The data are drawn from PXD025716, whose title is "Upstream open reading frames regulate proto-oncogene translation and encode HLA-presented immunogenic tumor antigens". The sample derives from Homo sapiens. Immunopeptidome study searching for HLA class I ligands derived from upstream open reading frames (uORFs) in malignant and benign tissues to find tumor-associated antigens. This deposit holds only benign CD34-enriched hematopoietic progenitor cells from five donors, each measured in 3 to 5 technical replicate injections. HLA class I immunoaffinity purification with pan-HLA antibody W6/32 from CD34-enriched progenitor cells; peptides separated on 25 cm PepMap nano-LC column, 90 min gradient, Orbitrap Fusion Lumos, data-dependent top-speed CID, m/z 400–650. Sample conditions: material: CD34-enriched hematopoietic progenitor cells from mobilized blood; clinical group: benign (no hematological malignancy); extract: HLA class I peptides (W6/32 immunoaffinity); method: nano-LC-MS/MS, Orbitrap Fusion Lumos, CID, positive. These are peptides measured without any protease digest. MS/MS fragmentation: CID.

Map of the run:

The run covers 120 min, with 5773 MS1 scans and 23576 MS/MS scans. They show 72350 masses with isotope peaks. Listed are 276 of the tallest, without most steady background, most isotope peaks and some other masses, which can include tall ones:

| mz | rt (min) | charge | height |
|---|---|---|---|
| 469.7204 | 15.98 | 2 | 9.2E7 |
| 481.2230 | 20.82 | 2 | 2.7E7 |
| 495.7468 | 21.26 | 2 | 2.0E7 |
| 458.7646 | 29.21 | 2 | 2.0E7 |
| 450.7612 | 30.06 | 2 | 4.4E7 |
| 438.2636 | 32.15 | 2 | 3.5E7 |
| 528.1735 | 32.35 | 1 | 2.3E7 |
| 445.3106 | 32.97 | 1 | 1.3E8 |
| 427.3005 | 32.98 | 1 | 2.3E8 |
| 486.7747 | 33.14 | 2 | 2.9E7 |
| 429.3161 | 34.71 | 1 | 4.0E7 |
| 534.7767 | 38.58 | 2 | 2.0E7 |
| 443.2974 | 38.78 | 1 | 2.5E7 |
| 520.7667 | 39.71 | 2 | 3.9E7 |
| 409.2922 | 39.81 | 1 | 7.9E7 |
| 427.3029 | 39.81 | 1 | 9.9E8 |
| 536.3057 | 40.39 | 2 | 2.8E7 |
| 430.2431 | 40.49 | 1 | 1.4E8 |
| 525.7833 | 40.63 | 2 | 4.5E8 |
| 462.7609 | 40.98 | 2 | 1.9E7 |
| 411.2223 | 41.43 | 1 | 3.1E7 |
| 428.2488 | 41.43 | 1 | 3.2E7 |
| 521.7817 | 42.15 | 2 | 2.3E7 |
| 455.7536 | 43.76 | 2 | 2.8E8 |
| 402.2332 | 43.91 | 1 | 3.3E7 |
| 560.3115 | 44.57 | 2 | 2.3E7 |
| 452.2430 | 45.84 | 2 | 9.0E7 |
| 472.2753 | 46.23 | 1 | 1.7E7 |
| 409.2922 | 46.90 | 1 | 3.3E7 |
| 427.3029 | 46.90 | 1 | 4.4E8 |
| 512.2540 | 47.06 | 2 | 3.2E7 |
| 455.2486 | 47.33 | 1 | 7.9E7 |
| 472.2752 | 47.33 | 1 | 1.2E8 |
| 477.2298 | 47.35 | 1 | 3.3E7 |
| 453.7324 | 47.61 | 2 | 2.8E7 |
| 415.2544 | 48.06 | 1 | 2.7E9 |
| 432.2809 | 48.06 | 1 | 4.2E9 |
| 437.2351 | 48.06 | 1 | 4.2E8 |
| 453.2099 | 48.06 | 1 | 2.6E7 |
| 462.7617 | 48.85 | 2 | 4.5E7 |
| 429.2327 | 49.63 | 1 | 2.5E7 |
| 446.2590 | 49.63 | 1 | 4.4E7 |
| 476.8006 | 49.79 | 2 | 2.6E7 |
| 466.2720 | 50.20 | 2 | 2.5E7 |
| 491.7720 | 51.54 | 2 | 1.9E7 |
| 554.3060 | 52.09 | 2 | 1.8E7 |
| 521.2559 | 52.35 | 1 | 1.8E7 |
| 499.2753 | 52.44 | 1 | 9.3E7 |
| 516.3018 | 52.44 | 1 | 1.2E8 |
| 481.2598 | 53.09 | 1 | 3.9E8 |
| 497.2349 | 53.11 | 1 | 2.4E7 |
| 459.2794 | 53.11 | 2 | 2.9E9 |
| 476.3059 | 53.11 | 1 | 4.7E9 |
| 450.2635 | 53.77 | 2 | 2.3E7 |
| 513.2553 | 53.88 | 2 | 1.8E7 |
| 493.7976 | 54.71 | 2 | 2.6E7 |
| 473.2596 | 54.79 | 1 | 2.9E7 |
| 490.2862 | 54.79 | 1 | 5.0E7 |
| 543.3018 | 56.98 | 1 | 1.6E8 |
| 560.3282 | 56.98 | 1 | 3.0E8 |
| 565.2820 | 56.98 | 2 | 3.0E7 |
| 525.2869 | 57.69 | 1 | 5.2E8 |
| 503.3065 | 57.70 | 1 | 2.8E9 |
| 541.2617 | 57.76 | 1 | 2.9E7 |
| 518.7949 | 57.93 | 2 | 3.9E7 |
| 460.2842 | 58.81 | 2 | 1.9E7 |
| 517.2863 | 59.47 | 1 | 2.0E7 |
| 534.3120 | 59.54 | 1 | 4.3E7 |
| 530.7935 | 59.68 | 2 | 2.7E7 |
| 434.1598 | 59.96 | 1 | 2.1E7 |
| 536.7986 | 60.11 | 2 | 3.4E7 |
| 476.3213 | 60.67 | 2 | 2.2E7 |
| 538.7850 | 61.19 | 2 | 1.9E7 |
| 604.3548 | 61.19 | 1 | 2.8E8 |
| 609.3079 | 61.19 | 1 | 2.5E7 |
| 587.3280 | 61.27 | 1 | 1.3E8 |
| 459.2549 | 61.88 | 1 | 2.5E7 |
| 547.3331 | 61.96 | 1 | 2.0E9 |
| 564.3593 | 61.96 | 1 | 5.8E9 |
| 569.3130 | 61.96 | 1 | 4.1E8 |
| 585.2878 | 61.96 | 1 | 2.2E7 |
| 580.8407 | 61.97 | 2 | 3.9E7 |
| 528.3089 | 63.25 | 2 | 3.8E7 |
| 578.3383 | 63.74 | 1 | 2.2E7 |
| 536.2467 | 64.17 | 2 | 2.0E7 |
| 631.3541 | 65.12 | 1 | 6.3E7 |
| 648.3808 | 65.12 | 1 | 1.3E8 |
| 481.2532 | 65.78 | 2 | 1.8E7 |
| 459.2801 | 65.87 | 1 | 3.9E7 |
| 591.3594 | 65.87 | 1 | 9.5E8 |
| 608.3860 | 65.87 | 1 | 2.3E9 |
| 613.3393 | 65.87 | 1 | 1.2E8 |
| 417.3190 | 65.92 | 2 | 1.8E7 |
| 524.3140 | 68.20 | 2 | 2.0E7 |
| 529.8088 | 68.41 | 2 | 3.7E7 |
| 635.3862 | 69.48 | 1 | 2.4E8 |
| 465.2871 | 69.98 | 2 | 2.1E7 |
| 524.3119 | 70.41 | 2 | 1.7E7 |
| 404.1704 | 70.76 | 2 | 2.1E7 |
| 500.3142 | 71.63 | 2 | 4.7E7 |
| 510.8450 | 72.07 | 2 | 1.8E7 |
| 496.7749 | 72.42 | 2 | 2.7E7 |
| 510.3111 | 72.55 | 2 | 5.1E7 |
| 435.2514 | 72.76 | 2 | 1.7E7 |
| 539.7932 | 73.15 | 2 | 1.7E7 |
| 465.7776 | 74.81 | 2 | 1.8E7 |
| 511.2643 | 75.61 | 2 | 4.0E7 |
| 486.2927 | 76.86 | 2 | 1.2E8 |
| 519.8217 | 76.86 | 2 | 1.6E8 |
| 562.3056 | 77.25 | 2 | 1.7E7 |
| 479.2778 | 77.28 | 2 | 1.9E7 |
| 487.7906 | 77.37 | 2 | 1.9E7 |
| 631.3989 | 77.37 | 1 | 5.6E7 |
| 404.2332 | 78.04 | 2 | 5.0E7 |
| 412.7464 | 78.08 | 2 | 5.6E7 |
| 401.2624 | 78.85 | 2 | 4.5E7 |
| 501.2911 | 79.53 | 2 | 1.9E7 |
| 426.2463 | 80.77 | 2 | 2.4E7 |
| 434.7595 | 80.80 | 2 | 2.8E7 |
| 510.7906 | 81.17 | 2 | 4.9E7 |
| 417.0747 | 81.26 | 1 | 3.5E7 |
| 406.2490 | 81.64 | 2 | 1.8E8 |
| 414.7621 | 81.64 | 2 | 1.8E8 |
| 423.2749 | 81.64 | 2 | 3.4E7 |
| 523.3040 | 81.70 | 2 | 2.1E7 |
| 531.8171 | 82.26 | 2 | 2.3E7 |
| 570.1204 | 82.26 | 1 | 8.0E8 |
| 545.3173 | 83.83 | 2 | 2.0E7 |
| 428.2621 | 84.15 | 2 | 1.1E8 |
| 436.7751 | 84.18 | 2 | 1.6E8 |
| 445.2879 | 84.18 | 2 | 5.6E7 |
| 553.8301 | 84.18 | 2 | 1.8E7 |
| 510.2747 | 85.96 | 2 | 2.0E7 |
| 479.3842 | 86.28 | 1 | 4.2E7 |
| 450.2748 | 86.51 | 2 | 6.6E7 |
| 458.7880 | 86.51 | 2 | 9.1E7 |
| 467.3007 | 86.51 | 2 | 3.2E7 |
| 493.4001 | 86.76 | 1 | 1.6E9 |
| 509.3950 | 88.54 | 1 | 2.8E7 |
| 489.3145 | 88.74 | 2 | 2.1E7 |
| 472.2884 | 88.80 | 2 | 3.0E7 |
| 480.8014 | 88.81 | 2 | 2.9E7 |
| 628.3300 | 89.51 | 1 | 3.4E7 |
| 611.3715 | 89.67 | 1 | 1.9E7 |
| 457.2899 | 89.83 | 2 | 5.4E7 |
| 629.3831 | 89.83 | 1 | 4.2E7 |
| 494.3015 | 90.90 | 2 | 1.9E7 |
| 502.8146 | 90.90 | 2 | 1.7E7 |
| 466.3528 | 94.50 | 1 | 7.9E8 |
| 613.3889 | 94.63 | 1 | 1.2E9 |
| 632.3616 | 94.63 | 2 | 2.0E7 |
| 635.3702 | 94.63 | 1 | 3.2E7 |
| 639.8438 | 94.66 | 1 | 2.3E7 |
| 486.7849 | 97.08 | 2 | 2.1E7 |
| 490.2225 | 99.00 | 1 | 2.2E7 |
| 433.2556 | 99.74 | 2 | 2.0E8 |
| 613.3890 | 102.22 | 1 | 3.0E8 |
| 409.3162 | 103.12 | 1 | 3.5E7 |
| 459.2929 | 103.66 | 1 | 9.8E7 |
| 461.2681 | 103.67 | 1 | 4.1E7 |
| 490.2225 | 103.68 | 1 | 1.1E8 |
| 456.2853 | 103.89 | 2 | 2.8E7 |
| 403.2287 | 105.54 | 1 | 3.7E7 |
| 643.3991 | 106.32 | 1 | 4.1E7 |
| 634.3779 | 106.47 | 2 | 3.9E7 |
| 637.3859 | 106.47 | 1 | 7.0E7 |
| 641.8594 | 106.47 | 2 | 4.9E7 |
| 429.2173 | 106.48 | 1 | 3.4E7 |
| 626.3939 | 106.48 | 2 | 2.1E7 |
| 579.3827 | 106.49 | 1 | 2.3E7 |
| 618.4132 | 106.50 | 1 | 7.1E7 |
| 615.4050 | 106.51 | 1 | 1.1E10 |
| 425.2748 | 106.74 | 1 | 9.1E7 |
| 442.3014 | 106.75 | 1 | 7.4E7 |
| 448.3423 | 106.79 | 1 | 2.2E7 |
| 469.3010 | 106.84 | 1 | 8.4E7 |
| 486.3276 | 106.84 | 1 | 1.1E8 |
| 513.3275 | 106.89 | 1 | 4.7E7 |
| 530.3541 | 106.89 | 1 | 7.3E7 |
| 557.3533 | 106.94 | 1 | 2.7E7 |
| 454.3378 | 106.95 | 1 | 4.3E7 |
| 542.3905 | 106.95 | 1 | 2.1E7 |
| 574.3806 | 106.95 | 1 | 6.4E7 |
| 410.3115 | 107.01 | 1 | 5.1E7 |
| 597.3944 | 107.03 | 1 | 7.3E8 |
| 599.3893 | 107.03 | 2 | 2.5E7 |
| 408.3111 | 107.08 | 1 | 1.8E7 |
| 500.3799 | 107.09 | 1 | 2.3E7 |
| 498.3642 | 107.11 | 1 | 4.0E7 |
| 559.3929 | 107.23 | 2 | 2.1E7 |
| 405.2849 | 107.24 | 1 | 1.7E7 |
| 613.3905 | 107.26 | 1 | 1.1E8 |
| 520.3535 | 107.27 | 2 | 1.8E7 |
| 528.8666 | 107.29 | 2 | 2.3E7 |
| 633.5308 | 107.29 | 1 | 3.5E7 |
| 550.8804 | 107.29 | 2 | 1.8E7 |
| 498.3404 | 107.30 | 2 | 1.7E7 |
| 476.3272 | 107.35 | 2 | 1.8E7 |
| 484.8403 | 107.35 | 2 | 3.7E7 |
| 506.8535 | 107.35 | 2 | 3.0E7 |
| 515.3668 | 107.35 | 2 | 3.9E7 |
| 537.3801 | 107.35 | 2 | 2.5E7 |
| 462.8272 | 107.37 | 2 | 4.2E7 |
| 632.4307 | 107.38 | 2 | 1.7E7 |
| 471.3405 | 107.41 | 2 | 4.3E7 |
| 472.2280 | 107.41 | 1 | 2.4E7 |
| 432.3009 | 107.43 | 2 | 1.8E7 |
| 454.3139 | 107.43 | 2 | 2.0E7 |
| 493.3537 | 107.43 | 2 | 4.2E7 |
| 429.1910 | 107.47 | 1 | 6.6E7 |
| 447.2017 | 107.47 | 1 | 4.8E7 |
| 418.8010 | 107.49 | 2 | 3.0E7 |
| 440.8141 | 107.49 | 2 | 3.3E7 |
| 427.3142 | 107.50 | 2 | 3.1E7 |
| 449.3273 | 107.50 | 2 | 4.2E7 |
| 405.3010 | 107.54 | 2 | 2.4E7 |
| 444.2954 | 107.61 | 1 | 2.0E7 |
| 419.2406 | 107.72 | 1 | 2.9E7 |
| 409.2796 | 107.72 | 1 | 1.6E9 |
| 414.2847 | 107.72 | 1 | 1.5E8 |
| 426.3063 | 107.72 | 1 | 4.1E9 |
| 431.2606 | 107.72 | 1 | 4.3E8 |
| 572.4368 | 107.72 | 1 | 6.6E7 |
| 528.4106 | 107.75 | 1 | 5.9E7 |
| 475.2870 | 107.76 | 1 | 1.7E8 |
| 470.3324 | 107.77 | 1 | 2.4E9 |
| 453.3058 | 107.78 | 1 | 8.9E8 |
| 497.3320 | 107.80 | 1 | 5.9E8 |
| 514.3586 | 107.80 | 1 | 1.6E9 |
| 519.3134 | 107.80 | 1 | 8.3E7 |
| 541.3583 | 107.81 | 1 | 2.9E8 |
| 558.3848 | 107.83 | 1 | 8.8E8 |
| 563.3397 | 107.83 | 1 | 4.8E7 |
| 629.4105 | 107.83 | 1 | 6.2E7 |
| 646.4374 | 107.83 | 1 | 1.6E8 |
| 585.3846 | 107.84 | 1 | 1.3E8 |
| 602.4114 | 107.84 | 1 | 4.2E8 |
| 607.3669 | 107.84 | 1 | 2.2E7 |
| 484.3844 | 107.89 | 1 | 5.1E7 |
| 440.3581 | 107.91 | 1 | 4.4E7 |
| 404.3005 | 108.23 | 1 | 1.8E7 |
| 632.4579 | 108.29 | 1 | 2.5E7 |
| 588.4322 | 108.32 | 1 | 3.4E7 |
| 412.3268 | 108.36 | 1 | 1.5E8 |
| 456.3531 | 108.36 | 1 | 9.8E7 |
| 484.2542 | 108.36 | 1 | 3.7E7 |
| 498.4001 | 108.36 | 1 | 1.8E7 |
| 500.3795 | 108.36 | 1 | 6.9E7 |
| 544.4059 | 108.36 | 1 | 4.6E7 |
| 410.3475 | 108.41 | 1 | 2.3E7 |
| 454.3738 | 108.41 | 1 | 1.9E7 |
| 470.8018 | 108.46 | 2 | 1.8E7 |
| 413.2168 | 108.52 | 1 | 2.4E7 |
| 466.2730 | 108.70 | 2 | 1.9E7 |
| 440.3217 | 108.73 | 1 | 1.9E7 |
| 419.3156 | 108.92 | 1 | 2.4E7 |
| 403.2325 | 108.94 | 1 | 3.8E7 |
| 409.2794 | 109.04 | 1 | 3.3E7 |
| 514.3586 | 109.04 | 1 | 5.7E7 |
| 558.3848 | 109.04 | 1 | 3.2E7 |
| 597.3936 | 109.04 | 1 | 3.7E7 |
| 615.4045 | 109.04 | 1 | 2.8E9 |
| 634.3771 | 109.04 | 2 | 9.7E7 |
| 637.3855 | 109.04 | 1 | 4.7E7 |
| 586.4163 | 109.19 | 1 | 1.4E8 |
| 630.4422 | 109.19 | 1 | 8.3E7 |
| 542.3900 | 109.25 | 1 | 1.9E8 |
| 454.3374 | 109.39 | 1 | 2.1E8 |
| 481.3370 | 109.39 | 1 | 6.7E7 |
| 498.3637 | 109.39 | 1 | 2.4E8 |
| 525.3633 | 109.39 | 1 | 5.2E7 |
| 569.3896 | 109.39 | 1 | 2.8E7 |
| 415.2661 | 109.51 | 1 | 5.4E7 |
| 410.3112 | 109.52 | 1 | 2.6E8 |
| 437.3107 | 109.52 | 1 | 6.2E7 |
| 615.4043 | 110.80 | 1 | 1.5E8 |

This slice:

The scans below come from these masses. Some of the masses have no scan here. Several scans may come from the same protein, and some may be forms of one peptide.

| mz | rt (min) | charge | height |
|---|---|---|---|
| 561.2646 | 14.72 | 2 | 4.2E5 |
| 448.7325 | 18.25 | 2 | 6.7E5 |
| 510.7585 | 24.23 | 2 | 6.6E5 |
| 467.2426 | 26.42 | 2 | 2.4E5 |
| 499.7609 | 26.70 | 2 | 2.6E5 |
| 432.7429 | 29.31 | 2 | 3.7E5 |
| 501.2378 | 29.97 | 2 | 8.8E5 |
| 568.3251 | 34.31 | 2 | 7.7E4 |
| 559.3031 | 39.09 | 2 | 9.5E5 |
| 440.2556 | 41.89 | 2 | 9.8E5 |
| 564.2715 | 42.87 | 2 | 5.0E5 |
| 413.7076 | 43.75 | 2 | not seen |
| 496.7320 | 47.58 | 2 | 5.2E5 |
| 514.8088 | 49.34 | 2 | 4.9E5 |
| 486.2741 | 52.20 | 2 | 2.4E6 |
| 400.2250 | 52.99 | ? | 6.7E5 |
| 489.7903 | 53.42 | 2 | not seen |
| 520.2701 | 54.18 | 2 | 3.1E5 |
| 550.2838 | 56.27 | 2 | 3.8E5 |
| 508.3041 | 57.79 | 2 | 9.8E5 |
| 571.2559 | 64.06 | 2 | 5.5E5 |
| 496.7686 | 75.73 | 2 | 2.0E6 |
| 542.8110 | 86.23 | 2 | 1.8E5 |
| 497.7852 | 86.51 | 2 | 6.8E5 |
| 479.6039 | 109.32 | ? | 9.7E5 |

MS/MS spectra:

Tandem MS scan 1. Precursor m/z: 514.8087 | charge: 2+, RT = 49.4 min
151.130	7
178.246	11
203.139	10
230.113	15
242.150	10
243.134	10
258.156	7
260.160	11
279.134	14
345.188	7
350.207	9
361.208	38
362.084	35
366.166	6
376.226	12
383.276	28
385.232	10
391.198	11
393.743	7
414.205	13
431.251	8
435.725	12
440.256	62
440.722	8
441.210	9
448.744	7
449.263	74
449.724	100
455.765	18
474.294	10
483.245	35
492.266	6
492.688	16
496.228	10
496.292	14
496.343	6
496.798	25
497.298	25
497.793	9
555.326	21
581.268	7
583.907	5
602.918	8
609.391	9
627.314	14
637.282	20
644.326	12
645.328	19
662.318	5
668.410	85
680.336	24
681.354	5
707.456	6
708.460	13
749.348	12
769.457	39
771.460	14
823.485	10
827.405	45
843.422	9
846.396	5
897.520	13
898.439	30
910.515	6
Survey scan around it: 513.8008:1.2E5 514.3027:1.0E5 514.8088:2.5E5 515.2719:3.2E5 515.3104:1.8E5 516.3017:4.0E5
Fragment annotation: 668.410 -> b6; 449.263 -> b8²⁺; 440.256 -> b8-H2O²⁺; 769.457 -> b7; 361.208 -> y3; 555.326 -> b5; 771.460 -> y7; 897.520 -> b8; 376.226 -> b7-H2O²⁺; 260.160 -> y2; 243.134 -> y2-NH3; 242.150 -> y2-H2O; 385.232 -> b7²⁺; 474.294 -> y4; 345.188 -> b3; 258.156 -> b2
Likeliest peptide: TRSPLLTQL
ID confidence: 99%
Alternative assignments: nothing close
Source protein: B box and SPRY domain-containing protein (BSPRY, Q5W0U4)
Likely co-fragmented peptide: VHSEQVFAL (2+, m/z 515.27): 203.139 -> y2; 350.207 -> y3; 581.268 -> b5; 680.336 -> b6; 827.405 -> b7; 898.439 -> b8

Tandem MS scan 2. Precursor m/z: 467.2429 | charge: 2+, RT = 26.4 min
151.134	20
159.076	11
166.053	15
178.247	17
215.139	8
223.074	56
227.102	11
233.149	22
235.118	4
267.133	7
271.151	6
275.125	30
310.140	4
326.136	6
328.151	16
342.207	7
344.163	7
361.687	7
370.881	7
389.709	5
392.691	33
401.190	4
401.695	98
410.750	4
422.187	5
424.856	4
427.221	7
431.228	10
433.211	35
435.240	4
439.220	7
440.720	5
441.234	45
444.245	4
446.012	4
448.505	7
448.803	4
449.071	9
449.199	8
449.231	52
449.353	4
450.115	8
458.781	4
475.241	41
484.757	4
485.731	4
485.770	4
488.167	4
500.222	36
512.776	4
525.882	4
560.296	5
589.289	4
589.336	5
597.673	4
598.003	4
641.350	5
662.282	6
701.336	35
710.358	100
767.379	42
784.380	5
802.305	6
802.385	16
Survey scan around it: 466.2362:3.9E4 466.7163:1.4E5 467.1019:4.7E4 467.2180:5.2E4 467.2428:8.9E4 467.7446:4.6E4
Fragment annotation: 401.695 -> b7²⁺; 441.234 -> y4-H2O; 475.241 -> b4; 701.336 -> b6; 392.691 -> b7-H2O²⁺; 275.125 -> b2; 233.149 -> y2; 328.151 -> internal PET; 802.385 -> b7; 215.139 -> y2-H2O; 427.221 -> internal SLPE; 641.350 -> y6-H2O; 389.709 -> y7-H2O²⁺; 784.380 -> b7-H2O; 310.140 -> internal PET-H2O
Likeliest peptide: HHSLPETL
ID confidence: 90%
Alternative assignments: nothing close
Source protein: M-phase phosphoprotein 9 (MPHOSPH9, Q99550)
Likely co-fragmented peptide: NRDNPLGM[Oxidation] (2+, m/z 466.72): 166.053 -> y1; 223.074 -> y2; 271.151 -> b2; 433.211 -> y4; 500.222 -> b4; 662.282 -> y6; 710.358 -> b6; 767.379 -> b7

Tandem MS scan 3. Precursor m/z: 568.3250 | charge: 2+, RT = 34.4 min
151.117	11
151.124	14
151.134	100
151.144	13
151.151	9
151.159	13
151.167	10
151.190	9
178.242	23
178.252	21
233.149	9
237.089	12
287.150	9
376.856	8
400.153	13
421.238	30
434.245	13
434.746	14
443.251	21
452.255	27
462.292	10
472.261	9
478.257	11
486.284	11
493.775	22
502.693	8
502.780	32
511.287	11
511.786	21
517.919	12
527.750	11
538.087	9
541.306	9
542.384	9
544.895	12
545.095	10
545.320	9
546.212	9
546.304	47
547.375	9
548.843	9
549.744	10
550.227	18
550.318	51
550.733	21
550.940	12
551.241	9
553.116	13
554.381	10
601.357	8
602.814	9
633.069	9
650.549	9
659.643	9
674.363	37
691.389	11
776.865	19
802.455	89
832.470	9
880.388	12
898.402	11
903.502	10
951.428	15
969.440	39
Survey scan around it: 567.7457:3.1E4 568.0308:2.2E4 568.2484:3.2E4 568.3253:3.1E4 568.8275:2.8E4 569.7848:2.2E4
Fragment annotation: 802.455 -> b6; 546.304 -> b4; 674.363 -> b5; 502.780 -> b8²⁺; 452.255 -> b7²⁺; 493.775 -> b8-H2O²⁺; 443.251 -> b7-H2O²⁺; 486.284 -> y8-NH3²⁺; 903.502 -> b7; 462.292 -> y4; 287.150 -> b2-NH3; 832.470 -> y7; 233.149 -> y2
Likeliest peptide: FRIEQKTTL
ID confidence: 99%
Alternative assignments: nothing close
Source protein: DNA polymerase kappa (POLK, Q9UBT6)

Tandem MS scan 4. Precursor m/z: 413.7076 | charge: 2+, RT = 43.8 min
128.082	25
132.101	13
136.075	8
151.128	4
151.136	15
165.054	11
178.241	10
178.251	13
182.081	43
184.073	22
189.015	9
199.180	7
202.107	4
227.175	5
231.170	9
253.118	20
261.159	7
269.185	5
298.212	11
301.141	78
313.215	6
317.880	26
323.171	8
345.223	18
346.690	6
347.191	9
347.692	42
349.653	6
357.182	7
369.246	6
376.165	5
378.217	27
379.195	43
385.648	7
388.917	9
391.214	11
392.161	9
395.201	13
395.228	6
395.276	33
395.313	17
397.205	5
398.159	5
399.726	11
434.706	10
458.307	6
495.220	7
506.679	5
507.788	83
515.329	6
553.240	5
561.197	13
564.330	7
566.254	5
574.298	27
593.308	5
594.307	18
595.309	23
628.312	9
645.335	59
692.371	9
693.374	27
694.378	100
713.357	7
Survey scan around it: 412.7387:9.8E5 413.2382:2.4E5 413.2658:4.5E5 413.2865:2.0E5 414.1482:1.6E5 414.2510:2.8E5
Fragment annotation: 645.335 -> b7; 182.081 -> y1; 574.298 -> b6; 253.118 -> y2; 628.312 -> b7-NH3; 136.075 -> imm(Y); 261.159 -> b2; 495.220 -> y5; 566.254 -> y6
Likeliest peptide: IFAGGQAY
ID confidence: 98%
Alternative assignments: nothing close
Source protein: Poly(rC)-binding protein 3 (PCBP3, P57721)

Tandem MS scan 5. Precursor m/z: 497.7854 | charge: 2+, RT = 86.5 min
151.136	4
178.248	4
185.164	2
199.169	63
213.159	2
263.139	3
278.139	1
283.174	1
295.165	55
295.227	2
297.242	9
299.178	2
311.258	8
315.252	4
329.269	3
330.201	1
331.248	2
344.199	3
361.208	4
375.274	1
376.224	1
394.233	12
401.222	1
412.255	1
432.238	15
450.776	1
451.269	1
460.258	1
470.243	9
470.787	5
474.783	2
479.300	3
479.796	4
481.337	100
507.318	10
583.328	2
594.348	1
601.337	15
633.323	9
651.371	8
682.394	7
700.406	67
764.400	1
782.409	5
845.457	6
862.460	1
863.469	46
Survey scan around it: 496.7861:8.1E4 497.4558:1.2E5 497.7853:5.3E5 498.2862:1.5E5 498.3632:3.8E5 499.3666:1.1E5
Fragment annotation: 700.406 -> b7; 295.165 -> y2; 863.469 -> b8; 601.337 -> b6; 394.233 -> y3; 507.318 -> y4; 470.243 -> b5-H2O; 651.371 -> y6; 682.394 -> b7-H2O; 845.457 -> b8-H2O; 782.409 -> y7; 263.139 -> internal VY; 344.199 -> b3; 213.159 -> b2; 583.328 -> b6-H2O; 185.164 -> a2; 594.348 -> y5; 764.400 -> y7-H2O; 376.224 -> y3-H2O; 401.222 -> b4
Likeliest peptide: VLMGSLVYL
ID confidence: 99%
Alternative assignments: nothing close
Source protein: E3 ubiquitin-protein transferase RMND5A (RMND5A, Q9H871)

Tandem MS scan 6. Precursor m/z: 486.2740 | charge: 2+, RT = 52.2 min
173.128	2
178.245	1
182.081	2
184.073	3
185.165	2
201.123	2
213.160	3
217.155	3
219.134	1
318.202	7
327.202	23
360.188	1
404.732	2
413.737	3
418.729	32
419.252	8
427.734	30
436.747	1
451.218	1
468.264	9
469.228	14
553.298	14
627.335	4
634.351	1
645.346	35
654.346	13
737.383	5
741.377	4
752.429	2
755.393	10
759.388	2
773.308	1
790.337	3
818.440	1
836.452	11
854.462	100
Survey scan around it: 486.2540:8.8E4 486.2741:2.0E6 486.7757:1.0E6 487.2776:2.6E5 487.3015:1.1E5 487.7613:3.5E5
Fragment annotation: 854.462 -> b8; 645.346 -> y6; 327.202 -> b3; 553.298 -> b5; 654.346 -> b6; 836.452 -> b8-H2O; 755.393 -> b7; 419.252 -> y4; 318.202 -> y3; 737.383 -> b7-H2O; 741.377 -> y7-H2O; 627.335 -> y6-H2O; 213.160 -> b2; 217.155 -> y2; 201.123 -> internal TV; 185.165 -> a2; 759.388 -> y7; 173.128 -> internal TV-CO
Likeliest peptide: VLNPETTVV
ID confidence: 99%
Alternative assignments: nothing close
Source protein: Bifunctional 3'-phosphoadenosine 5'-phosphosulfate synthase 1 (PAPSS1, O43252)

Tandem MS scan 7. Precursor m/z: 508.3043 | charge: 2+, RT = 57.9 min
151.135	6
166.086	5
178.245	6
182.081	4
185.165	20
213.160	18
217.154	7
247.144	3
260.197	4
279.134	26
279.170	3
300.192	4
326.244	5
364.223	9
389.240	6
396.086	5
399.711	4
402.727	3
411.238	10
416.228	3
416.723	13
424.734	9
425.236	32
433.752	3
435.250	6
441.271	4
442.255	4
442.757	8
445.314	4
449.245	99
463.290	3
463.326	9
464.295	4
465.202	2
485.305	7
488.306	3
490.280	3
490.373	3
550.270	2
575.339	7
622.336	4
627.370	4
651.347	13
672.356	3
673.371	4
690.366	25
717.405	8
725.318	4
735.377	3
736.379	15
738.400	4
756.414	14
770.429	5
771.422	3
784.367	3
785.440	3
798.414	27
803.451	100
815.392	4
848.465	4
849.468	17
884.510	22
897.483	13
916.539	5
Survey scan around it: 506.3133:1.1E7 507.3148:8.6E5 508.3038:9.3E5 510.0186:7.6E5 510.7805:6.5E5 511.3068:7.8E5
Fragment annotation: 803.451 -> y7; 690.366 -> y6; 884.510 -> b8; 185.165 -> a2; 213.160 -> b2; 756.414 -> b7; 442.757 -> b8²⁺; 575.339 -> y5; 389.240 -> y3; 916.539 -> y8; 326.244 -> b3; 441.271 -> b4; 627.370 -> b6; 260.197 -> y2; 738.400 -> b7-H2O; 785.440 -> y7-H2O; 279.170 -> y5-H2O²⁺; 488.306 -> y4; 672.356 -> y6-H2O; 433.752 -> b8-H2O²⁺
Likeliest peptide: VLLDSVEKL
ID confidence: 99%
Alternative assignments: nothing close
Source protein: Vacuolar protein sorting-associated protein 8 homolog (VPS8, Q8N3P4)

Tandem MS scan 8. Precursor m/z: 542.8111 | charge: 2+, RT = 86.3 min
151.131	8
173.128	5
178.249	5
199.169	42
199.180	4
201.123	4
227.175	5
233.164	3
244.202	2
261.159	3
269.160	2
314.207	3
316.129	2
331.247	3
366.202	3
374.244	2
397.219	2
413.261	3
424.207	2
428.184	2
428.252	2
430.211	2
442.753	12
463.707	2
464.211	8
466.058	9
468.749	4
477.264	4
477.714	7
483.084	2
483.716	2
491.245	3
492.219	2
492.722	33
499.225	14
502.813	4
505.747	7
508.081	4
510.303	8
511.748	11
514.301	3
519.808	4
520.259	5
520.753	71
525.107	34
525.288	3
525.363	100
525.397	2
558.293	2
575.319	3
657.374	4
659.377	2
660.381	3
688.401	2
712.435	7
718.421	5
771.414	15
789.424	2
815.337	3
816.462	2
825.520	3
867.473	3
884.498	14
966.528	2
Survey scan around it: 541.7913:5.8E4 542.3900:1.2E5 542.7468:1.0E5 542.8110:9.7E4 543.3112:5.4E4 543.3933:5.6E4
Fragment annotation: 771.414 -> y6; 884.498 -> y7; 442.753 -> y7²⁺; 510.303 -> y4; 173.128 -> a2; 468.749 -> b8-NH3²⁺; 657.374 -> y5; 201.123 -> b2; 477.264 -> b8²⁺; 867.473 -> y7-NH3; 575.319 -> b5; 314.207 -> b3; 269.160 -> y2; 397.219 -> y3; 428.252 -> b4; 816.462 -> b7; 688.401 -> b6; 558.293 -> b5-NH3
Likeliest peptide: SLLNFLQHL
ID confidence: 99%
Alternative assignments: nothing close
Source protein: General transcription factor IIH subunit 4 (GTF2H4, Q92759)

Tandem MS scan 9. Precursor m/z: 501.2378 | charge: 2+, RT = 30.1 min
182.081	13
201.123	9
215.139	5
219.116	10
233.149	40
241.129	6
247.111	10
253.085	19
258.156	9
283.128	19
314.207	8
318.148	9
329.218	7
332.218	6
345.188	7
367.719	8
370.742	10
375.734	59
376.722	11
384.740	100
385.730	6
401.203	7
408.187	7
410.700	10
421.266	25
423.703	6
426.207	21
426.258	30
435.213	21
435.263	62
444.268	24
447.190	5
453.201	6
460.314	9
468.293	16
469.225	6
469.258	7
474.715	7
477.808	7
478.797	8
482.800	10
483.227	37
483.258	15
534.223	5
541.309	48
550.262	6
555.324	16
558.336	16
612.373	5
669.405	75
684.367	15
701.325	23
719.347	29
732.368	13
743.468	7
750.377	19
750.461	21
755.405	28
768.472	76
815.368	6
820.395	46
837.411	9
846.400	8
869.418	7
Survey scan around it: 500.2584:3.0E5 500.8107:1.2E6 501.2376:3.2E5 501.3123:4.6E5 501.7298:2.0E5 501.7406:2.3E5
Fragment annotation: 820.395 -> b8; 719.347 -> b7; 283.128 -> y2; 182.081 -> y1; 410.700 -> b8²⁺; 846.400 -> y8-H2O
Likeliest peptide: HPELNGATY
ID confidence: 90%
Alternative assignments: nothing close
Source protein: C-terminal-binding protein 2 (CTBP2, P56545)
Likely co-fragmented peptide: TRSPVKVTL (2+, m/z 500.81): 233.149 -> y2; 258.156 -> b2; 332.218 -> y3; 345.188 -> b3; 460.314 -> y4; 541.309 -> b5; 669.405 -> b6; 743.468 -> y7; 768.472 -> b7

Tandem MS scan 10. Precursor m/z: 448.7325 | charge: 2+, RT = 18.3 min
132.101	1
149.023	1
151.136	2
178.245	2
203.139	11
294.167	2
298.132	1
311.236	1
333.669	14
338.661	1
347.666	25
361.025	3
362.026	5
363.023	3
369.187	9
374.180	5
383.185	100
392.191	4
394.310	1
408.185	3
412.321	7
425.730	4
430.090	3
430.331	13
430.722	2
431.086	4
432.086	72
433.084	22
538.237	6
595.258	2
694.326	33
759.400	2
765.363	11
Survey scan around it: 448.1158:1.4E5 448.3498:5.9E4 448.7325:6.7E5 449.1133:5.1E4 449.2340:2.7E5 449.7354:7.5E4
Fragment annotation: 383.185 -> b7²⁺; 694.326 -> b6; 347.666 -> b6²⁺; 765.363 -> b7; 203.139 -> y2; 538.237 -> b4; 374.180 -> b7-H2O²⁺; 595.258 -> b5; 294.167 -> b2; 759.400 -> y7; 298.132 -> b5²⁺; 132.101 -> y1; 338.661 -> b6-H2O²⁺
Likeliest peptide: HREDGVAL
ID confidence: 99%
Alternative assignments: nothing close
Source protein: Transcription factor 4 (TCF4, P15884)

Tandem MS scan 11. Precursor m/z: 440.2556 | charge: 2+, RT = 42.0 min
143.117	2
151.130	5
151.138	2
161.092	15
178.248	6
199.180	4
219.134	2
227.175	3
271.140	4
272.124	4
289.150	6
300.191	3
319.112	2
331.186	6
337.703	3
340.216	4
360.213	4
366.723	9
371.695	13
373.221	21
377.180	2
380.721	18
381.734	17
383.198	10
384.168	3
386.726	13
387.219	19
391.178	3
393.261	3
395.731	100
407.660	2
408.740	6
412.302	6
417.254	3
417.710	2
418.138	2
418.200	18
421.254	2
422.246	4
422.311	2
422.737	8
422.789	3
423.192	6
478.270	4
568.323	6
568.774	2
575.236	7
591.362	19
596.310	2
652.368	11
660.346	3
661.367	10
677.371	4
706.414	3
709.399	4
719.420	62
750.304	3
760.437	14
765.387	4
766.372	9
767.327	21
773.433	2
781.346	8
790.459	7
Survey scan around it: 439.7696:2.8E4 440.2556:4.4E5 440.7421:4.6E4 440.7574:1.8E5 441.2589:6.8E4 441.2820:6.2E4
Fragment annotation: 395.731 -> b8²⁺; 719.420 -> b7; 591.362 -> b6; 387.219 -> b8-NH3²⁺; 161.092 -> y2; 386.726 -> b8-H2O²⁺; 790.459 -> b8; 289.150 -> y3; 709.399 -> y7; 271.140 -> y3-H2O; 199.180 -> internal LL-CO; 360.213 -> b7²⁺; 272.124 -> y3-NH3; 393.261 -> a4; 227.175 -> internal LL; 773.433 -> b8-NH3; 143.117 -> a2; 596.310 -> y6; 421.254 -> b4
Likeliest peptide: GLLHGLQAA
ID confidence: 99%
Alternative assignments: nothing close
Source protein: Rho guanine nucleotide exchange factor 2 (ARHGEF2, Q92974)

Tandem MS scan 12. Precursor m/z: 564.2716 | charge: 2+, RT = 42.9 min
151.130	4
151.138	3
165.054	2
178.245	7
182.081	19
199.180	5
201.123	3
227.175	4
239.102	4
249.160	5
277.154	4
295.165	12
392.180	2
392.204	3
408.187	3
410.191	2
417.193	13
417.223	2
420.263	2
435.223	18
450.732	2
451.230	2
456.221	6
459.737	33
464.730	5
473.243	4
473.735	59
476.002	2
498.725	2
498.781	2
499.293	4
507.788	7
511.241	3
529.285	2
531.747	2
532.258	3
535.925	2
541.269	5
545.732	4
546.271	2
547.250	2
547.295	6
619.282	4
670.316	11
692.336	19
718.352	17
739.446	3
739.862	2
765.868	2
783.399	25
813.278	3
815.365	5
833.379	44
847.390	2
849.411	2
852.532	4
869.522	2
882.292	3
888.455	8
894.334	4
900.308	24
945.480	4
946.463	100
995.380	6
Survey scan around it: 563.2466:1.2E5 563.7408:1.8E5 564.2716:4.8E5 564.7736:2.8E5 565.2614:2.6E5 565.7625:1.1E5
Fragment annotation: 946.463 -> b8; 473.735 -> b8²⁺; 833.379 -> b7; 182.081 -> y1; 718.352 -> b6; 417.193 -> b7²⁺; 295.165 -> y2; 670.316 -> internal PRSDVD; 456.221 -> internal PRSD; 464.730 -> b8-H2O²⁺; 815.365 -> b7-H2O; 619.282 -> b5; 277.154 -> y2-H2O; 408.187 -> b7-H2O²⁺; 410.191 -> y3; 392.180 -> y3-H2O; 417.223 -> b3; 849.411 -> y7-H2O
Likeliest peptide: YPRSDVDLY
ID confidence: 99%
Alternative assignments: nothing close
Source protein: 26S proteasome non-ATPase regulatory subunit 9 (PSMD9, O00233)

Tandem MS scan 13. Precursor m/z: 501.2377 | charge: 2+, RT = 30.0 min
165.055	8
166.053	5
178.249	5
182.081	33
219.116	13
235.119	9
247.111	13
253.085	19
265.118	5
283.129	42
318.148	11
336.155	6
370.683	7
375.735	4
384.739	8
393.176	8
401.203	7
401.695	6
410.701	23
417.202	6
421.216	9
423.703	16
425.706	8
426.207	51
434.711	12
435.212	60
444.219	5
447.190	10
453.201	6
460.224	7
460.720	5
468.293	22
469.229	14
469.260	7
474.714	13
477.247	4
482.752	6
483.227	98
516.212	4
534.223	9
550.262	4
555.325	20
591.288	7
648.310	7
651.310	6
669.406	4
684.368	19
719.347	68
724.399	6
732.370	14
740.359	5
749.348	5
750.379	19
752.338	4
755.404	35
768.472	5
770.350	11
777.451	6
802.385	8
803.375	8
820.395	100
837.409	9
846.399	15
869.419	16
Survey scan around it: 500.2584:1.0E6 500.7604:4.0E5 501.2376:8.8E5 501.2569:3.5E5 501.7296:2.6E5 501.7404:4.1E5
Same precursor as scan 9 and at about the same time. The peaks in common include that scan's b7, b8, b8²⁺, y1 and y2.
Fragment annotation: 820.395 -> b8; 719.347 -> b7; 283.129 -> y2; 182.081 -> y1; 410.701 -> b8²⁺; 846.399 -> y8-H2O; 235.119 -> b2; 802.385 -> b8-H2O; 393.176 -> y4-H2O; 803.375 -> b8-NH3; 591.288 -> b5; 648.310 -> b6; 401.695 -> b8-H2O²⁺; 336.155 -> y3-H2O; 265.118 -> y2-H2O; 749.348 -> y7-H2O; 477.247 -> b4
Likeliest peptide: HPELNGATY
ID confidence: 99%
Alternative assignments: nothing close
Source protein: C-terminal-binding protein 2 (CTBP2, P56545)
Likely co-fragmented peptide: DPHTVTVSM[Oxidation] (2+, m/z 501.73): 166.053 -> y1; 253.085 -> y2; 453.201 -> y4; 550.262 -> b5; 651.310 -> b6; 750.379 -> b7; 837.409 -> b8

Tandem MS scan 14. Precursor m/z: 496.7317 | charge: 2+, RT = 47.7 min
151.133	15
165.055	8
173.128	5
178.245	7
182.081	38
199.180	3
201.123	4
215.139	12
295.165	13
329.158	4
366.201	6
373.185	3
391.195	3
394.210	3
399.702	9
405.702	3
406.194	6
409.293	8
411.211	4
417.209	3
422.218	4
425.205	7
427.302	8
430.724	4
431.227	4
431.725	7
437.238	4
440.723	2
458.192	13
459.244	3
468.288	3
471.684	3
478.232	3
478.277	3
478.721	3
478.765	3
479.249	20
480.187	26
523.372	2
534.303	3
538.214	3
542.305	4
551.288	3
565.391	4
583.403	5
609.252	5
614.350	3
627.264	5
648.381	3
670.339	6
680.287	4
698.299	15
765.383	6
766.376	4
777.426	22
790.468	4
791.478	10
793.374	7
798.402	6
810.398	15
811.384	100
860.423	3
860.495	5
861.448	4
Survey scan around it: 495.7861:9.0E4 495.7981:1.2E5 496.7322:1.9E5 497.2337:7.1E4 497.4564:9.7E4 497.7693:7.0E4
Fragment annotation: 811.384 -> b8; 182.081 -> y1; 698.299 -> b7; 295.165 -> y2; 793.374 -> b8-H2O; 366.201 -> y3; 627.264 -> b6; 609.252 -> b6-H2O; 680.287 -> b7-H2O; 437.238 -> y4; 538.214 -> b5-H2O
Likeliest peptide: EPEEAAALY
ID confidence: 99%
Alternative assignments: nothing close
Source protein: Acylamino-acid-releasing enzyme (APEH, P13798)

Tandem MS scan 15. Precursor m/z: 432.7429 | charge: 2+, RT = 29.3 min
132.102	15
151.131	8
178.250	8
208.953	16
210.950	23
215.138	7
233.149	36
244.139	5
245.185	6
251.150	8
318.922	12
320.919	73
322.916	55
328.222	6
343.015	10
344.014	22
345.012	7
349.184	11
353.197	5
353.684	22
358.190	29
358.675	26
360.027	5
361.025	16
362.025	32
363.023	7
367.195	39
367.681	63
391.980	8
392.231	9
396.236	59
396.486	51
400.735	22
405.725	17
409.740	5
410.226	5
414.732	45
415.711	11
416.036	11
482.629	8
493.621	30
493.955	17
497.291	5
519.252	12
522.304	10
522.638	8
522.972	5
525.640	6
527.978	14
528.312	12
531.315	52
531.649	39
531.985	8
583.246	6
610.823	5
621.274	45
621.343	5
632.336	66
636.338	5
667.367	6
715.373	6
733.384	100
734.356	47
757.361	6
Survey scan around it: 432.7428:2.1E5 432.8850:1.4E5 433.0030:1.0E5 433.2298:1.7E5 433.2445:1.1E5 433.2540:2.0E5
Fragment annotation: 733.384 -> b7; 632.336 -> b6; 367.195 -> b7²⁺; 233.149 -> y2; 358.190 -> b7-H2O²⁺; 132.102 -> y1; 519.252 -> b5; 215.138 -> y2-H2O; 328.222 -> y3-H2O; 715.373 -> b7-H2O; 244.139 -> b2; 621.343 -> y6
Likeliest peptide: SRTSSLTL
ID confidence: 85%
Alternative assignments: nothing close
Source protein: Solute carrier family 35 member C2 (SLC35C2, Q9NQQ7)

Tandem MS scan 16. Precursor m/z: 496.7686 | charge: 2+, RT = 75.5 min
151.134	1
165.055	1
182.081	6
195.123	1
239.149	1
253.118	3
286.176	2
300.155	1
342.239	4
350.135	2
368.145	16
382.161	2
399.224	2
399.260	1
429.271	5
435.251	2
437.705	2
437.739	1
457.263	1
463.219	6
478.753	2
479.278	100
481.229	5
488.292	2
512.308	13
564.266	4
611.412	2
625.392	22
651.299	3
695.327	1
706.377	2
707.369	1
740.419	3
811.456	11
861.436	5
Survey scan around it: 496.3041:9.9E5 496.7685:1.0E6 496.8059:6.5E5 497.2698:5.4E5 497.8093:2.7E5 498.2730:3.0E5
Fragment annotation: 625.392 -> b6; 368.145 -> y3; 512.308 -> b5; 811.456 -> b8; 463.219 -> y4-H2O; 182.081 -> y1; 481.229 -> y4; 861.436 -> y8-H2O; 253.118 -> y2; 740.419 -> b7; 350.135 -> y3-H2O; 399.224 -> internal AIDV; 300.155 -> internal AID; 695.327 -> y6
Likeliest peptide: IAIDVIDAY
ID confidence: 95%
Alternative assignments: nothing close
Source protein: Ataxin-10 (ATXN10, Q9UBB4)
Likely co-fragmented peptide: FLDSTSPLL (2+, m/z 496.77): 342.239 -> y3; 429.271 -> y4; 564.266 -> b5; 651.299 -> b6

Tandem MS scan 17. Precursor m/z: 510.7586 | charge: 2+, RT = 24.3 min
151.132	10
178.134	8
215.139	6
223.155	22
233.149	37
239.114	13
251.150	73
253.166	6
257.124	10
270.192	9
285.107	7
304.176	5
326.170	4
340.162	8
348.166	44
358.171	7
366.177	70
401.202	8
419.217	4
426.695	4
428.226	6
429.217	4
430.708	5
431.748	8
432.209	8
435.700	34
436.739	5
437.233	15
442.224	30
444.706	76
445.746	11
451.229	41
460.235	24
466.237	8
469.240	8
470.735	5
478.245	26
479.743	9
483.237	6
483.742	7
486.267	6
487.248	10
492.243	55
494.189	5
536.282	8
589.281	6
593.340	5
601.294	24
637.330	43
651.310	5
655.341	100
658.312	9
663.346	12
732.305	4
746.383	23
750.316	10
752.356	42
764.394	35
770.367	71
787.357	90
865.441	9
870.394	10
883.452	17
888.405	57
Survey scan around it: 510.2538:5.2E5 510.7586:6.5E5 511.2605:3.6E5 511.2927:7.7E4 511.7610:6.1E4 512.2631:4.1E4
Fragment annotation: 655.341 -> y6; 251.150 -> b2; 770.367 -> y7; 366.177 -> b3; 348.166 -> b3-H2O; 637.330 -> y6-H2O; 752.356 -> y7-H2O; 451.229 -> b8²⁺; 764.394 -> b7; 442.224 -> y8²⁺; 746.383 -> b7-H2O; 223.155 -> a2; 883.452 -> y8; 239.114 -> y2-H2O; 663.346 -> b6; 257.124 -> y2; 865.441 -> y8-H2O; 340.162 -> y3-H2O; 536.282 -> internal PSLTH; 358.171 -> y3; 215.139 -> internal LT; 326.170 -> internal LDP
Likeliest peptide: HLDPSLTHT
ID confidence: 99%
Alternative assignments: nothing close
Source protein: Nuclear factor NF-kappa-B p105 subunit (NFKB1, P19838)
Likely co-fragmented peptide: IRSEDGETL (2+, m/z 510.25): 233.149 -> y2; 270.192 -> b2; 486.267 -> b4; 601.294 -> b5; 658.312 -> b6; 750.316 -> y7; 787.357 -> b7; 888.405 -> b8

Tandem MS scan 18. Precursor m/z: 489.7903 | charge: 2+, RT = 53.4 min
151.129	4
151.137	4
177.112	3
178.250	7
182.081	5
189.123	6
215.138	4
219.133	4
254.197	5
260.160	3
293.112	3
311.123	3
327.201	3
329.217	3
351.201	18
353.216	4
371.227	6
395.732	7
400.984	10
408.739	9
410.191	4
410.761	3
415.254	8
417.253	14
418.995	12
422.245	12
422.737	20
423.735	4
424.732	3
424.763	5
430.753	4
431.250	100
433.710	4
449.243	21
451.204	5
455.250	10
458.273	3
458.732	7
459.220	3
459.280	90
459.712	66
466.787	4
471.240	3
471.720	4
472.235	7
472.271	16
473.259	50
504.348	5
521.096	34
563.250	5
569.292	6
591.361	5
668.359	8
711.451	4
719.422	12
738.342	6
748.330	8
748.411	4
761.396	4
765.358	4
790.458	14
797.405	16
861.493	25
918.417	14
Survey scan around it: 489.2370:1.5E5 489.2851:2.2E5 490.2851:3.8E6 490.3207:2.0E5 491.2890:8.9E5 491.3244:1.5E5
Compared with scan 11, this peptide measures about 99.07 Da heavier. Shared peaks include that scan's b6, b7, b8 and b8²⁺. Shifted by that mass: that scan's y2 to 260.160 (y3 here).
Fragment annotation: 431.250 -> b9²⁺; 861.493 -> b9; 422.737 -> b9-NH3²⁺; 790.458 -> b8; 422.245 -> b9-H2O²⁺; 719.422 -> b7; 395.732 -> b8²⁺; 189.123 -> y2; 591.361 -> b6; 260.160 -> y3
Likeliest peptide: GLLHGLQAAV
ID confidence: 90%
Alternative assignments: nothing close
Source protein: Rho guanine nucleotide exchange factor 2 (ARHGEF2, Q92974)

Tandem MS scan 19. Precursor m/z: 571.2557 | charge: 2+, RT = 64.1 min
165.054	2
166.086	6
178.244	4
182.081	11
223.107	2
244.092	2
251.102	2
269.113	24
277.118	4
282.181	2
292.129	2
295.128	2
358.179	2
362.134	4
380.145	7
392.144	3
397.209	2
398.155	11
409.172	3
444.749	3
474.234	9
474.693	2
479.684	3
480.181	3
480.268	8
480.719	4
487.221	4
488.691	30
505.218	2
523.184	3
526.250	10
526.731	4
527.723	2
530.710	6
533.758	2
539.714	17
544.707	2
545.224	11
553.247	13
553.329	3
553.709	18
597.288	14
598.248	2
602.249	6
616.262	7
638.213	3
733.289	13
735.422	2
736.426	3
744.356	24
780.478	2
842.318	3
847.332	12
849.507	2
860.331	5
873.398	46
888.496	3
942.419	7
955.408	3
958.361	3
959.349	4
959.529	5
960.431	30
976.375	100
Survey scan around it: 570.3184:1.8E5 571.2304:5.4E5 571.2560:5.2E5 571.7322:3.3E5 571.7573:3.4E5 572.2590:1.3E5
Fragment annotation: 873.398 -> b8; 960.431 -> b9; 744.356 -> b7; 269.113 -> y2; 597.288 -> b6; 545.224 -> y4; 398.155 -> y3; 182.081 -> y1; 526.250 -> b5; 942.419 -> b9-H2O; 616.262 -> y5; 380.145 -> y3-H2O; 860.331 -> y7; 955.408 -> y8-H2O; 842.318 -> y7-H2O; 397.209 -> b4; 251.102 -> y2-H2O; 598.248 -> y5-H2O; 282.181 -> b3
Likeliest peptide: APIDEAFESY
ID confidence: 99%
Alternative assignments: nothing close
Source protein: E3 ubiquitin-protein ligase TRIM4 (TRIM4, Q9C037)
Likely co-fragmented peptide: M[Oxidation]PLEDMNEF (2+, m/z 571.23): 166.086 -> y1; 295.128 -> y2; 358.179 -> b3; 409.172 -> y3; 487.221 -> b4; 602.249 -> b5; 733.289 -> b6; 847.332 -> b7; 976.375 -> b8

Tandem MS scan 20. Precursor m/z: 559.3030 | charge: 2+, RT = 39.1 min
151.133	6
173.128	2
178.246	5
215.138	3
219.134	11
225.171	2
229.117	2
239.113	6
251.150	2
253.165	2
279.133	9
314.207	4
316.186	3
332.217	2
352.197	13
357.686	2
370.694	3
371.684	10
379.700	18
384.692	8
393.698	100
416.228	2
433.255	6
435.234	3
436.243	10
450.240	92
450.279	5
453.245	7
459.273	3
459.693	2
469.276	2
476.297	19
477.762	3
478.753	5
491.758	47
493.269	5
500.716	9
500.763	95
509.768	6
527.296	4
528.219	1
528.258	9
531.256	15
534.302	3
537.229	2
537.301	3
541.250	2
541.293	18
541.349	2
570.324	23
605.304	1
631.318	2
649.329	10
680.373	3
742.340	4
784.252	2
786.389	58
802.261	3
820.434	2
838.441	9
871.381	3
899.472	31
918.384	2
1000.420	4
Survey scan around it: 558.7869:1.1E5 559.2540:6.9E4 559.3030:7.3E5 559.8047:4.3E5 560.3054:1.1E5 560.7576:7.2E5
Fragment annotation: 393.698 -> b6²⁺; 500.763 -> b8²⁺; 450.240 -> b7²⁺; 786.389 -> b6; 491.758 -> b8-H2O²⁺; 899.472 -> b7; 570.324 -> y5; 531.256 -> b4-NH3; 352.197 -> internal THI; 219.134 -> y2; 649.329 -> b5; 384.692 -> b6-H2O²⁺; 453.245 -> internal THIT; 239.113 -> internal TH; 433.255 -> b3; 314.207 -> y3-H2O; 215.138 -> internal IT; 332.217 -> y3; 253.165 -> b2-NH3; 469.276 -> y4; 251.150 -> internal HI; 631.318 -> b5-H2O; 416.228 -> b3-NH3
Likeliest peptide: RLYDTHITV
ID confidence: 99%
Alternative assignments: nothing close
Source protein: Ubiquitin carboxyl-terminal hydrolase 11 (USP11, P51784)

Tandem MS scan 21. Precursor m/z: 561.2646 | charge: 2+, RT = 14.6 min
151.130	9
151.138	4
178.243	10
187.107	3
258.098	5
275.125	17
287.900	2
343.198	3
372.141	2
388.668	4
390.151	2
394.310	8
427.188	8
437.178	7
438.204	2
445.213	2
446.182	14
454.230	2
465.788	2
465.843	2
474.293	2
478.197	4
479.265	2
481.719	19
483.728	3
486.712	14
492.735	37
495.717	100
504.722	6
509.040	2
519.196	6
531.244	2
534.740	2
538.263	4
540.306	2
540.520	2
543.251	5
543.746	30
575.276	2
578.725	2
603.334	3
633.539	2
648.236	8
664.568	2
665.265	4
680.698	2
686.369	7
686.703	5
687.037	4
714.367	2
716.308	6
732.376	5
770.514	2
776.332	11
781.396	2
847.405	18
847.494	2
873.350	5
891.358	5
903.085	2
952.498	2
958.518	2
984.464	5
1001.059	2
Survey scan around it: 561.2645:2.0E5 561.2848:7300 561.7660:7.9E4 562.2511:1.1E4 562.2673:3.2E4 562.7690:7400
Fragment annotation: 495.717 -> b8²⁺; 492.735 -> y8²⁺; 847.405 -> y7; 275.125 -> b2; 446.182 -> b7²⁺; 486.712 -> b8-H2O²⁺; 776.332 -> b6; 648.236 -> b5; 437.178 -> b7-H2O²⁺; 519.196 -> b4; 873.350 -> b7-H2O; 984.464 -> y8; 891.358 -> b7; 732.376 -> y6; 388.668 -> b6²⁺; 343.198 -> internal KDV; 603.334 -> y5; 483.728 -> y8-H2O²⁺; 474.293 -> y4; 372.141 -> b3-H2O; 390.151 -> b3; 714.367 -> y6-H2O
Likeliest peptide: HHDEEKDVI
ID confidence: 99%
Alternative assignments: nothing close
Source protein: NADPH oxidase 2 (CYBB, P04839)

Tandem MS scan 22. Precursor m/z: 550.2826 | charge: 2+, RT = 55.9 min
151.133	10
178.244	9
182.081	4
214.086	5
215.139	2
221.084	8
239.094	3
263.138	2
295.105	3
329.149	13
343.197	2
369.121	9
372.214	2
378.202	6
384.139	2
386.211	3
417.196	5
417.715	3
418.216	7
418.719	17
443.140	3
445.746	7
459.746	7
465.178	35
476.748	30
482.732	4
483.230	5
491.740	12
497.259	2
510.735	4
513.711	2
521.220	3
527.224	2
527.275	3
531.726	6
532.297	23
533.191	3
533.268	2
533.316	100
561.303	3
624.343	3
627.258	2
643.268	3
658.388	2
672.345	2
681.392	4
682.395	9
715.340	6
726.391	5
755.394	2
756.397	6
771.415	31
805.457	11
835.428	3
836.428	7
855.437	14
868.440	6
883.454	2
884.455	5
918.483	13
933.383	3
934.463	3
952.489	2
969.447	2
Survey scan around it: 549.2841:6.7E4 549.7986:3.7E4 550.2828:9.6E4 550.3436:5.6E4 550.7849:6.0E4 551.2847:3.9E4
Fragment annotation: 771.415 -> b7; 476.748 -> y8²⁺; 855.437 -> y7; 329.149 -> y2; 918.483 -> b8; 459.746 -> b8²⁺; 726.391 -> y6; 182.081 -> y1; 386.211 -> b7²⁺; 624.343 -> internal PEARAV; 952.489 -> y8; 672.345 -> b6
Likeliest peptide: FPEARAVFY
ID confidence: 99%
Alternative assignments: nothing close
Source protein: G protein-coupled receptor kinase 6 (GRK6, P43250)
Likely co-fragmented peptide: FM[Oxidation]FGQKLNV (2+, m/z 550.28): 627.258 -> b5; 658.388 -> y6; 805.457 -> y7; 868.440 -> b7

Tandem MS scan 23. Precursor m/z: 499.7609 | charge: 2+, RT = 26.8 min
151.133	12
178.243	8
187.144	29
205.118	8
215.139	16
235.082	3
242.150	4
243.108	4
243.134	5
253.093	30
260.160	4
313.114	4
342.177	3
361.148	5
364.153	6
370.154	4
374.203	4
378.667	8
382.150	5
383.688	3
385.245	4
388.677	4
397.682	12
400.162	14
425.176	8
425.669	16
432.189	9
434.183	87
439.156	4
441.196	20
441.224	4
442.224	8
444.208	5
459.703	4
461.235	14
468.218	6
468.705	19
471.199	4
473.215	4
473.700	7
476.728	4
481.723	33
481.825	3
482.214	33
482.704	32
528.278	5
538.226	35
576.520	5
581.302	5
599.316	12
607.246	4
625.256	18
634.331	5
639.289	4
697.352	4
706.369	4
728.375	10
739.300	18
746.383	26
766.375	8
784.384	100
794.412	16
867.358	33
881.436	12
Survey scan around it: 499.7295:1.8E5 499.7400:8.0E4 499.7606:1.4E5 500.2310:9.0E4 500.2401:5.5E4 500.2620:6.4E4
Fragment annotation: 784.384 -> y7; 187.144 -> a2; 215.139 -> b2; 794.412 -> b7; 881.436 -> b8; 205.118 -> y2; 766.375 -> y7-H2O; 441.224 -> b8²⁺; 697.352 -> y6; 383.688 -> y7-H2O²⁺
Likeliest peptide: TLSNKSYSV
ID confidence: 99%
Alternative assignments: nothing close
Source protein: Protein MON2 homolog (MON2, Q7Z3U7)
Likely co-fragmented peptide: DHADVSNQL (2+, m/z 499.73): 253.093 -> b2; 260.160 -> y2; 374.203 -> y3; 439.156 -> b4; 461.235 -> y4; 538.226 -> b5; 625.256 -> b6; 739.300 -> b7; 867.358 -> b8

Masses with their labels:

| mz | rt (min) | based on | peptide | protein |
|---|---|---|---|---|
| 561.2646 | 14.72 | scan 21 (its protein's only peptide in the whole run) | HHDEEKDVI | CYBB (rests on one peptide) |
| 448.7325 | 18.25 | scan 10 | HREDGVAL | TCF4 |
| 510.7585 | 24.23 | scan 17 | HLDPSLTHT | NFKB1 |
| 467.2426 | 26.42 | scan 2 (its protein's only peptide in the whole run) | HHSLPETL | MPHOSPH9 (rests on one peptide) |
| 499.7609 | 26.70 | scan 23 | TLSNKSYSV | MON2 |
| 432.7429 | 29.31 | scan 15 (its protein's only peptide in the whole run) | SRTSSLTL | SLC35C2 (rests on one peptide) |
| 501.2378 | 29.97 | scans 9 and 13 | HPELNGATY | CTBP2 |
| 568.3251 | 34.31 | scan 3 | FRIEQKTTL | POLK |
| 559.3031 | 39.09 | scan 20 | RLYDTHITV | USP11 |
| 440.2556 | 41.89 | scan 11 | GLLHGLQAA | ARHGEF2 |
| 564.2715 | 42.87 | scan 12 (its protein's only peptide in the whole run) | YPRSDVDLY | PSMD9 (rests on one peptide) |
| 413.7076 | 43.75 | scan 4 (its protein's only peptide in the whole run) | IFAGGQAY | PCBP3 (rests on one peptide) |
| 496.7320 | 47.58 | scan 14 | EPEEAAALY | APEH |
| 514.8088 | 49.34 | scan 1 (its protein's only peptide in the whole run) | TRSPLLTQL | BSPRY (rests on one peptide) |
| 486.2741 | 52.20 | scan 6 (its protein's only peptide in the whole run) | VLNPETTVV | PAPSS1 (rests on one peptide) |
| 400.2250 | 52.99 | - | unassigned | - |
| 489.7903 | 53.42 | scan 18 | GLLHGLQAAV | ARHGEF2 |
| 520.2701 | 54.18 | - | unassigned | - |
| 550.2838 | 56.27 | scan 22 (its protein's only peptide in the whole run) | FPEARAVFY | GRK6 (rests on one peptide) |
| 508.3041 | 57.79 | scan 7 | VLLDSVEKL | VPS8 |
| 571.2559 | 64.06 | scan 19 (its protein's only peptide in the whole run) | APIDEAFESY | TRIM4 (rests on one peptide) |
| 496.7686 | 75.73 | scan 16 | IAIDVIDAY | ATXN10 |
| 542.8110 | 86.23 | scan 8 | SLLNFLQHL | GTF2H4 |
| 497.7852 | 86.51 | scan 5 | VLMGSLVYL | RMND5A |
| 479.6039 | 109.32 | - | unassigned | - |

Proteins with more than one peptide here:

- Scans 11 and 18: 2 peptides of Rho guanine nucleotide exchange factor 2 (ARHGEF2, Q92974). These scans cover residues 747-756 of its 986 residues.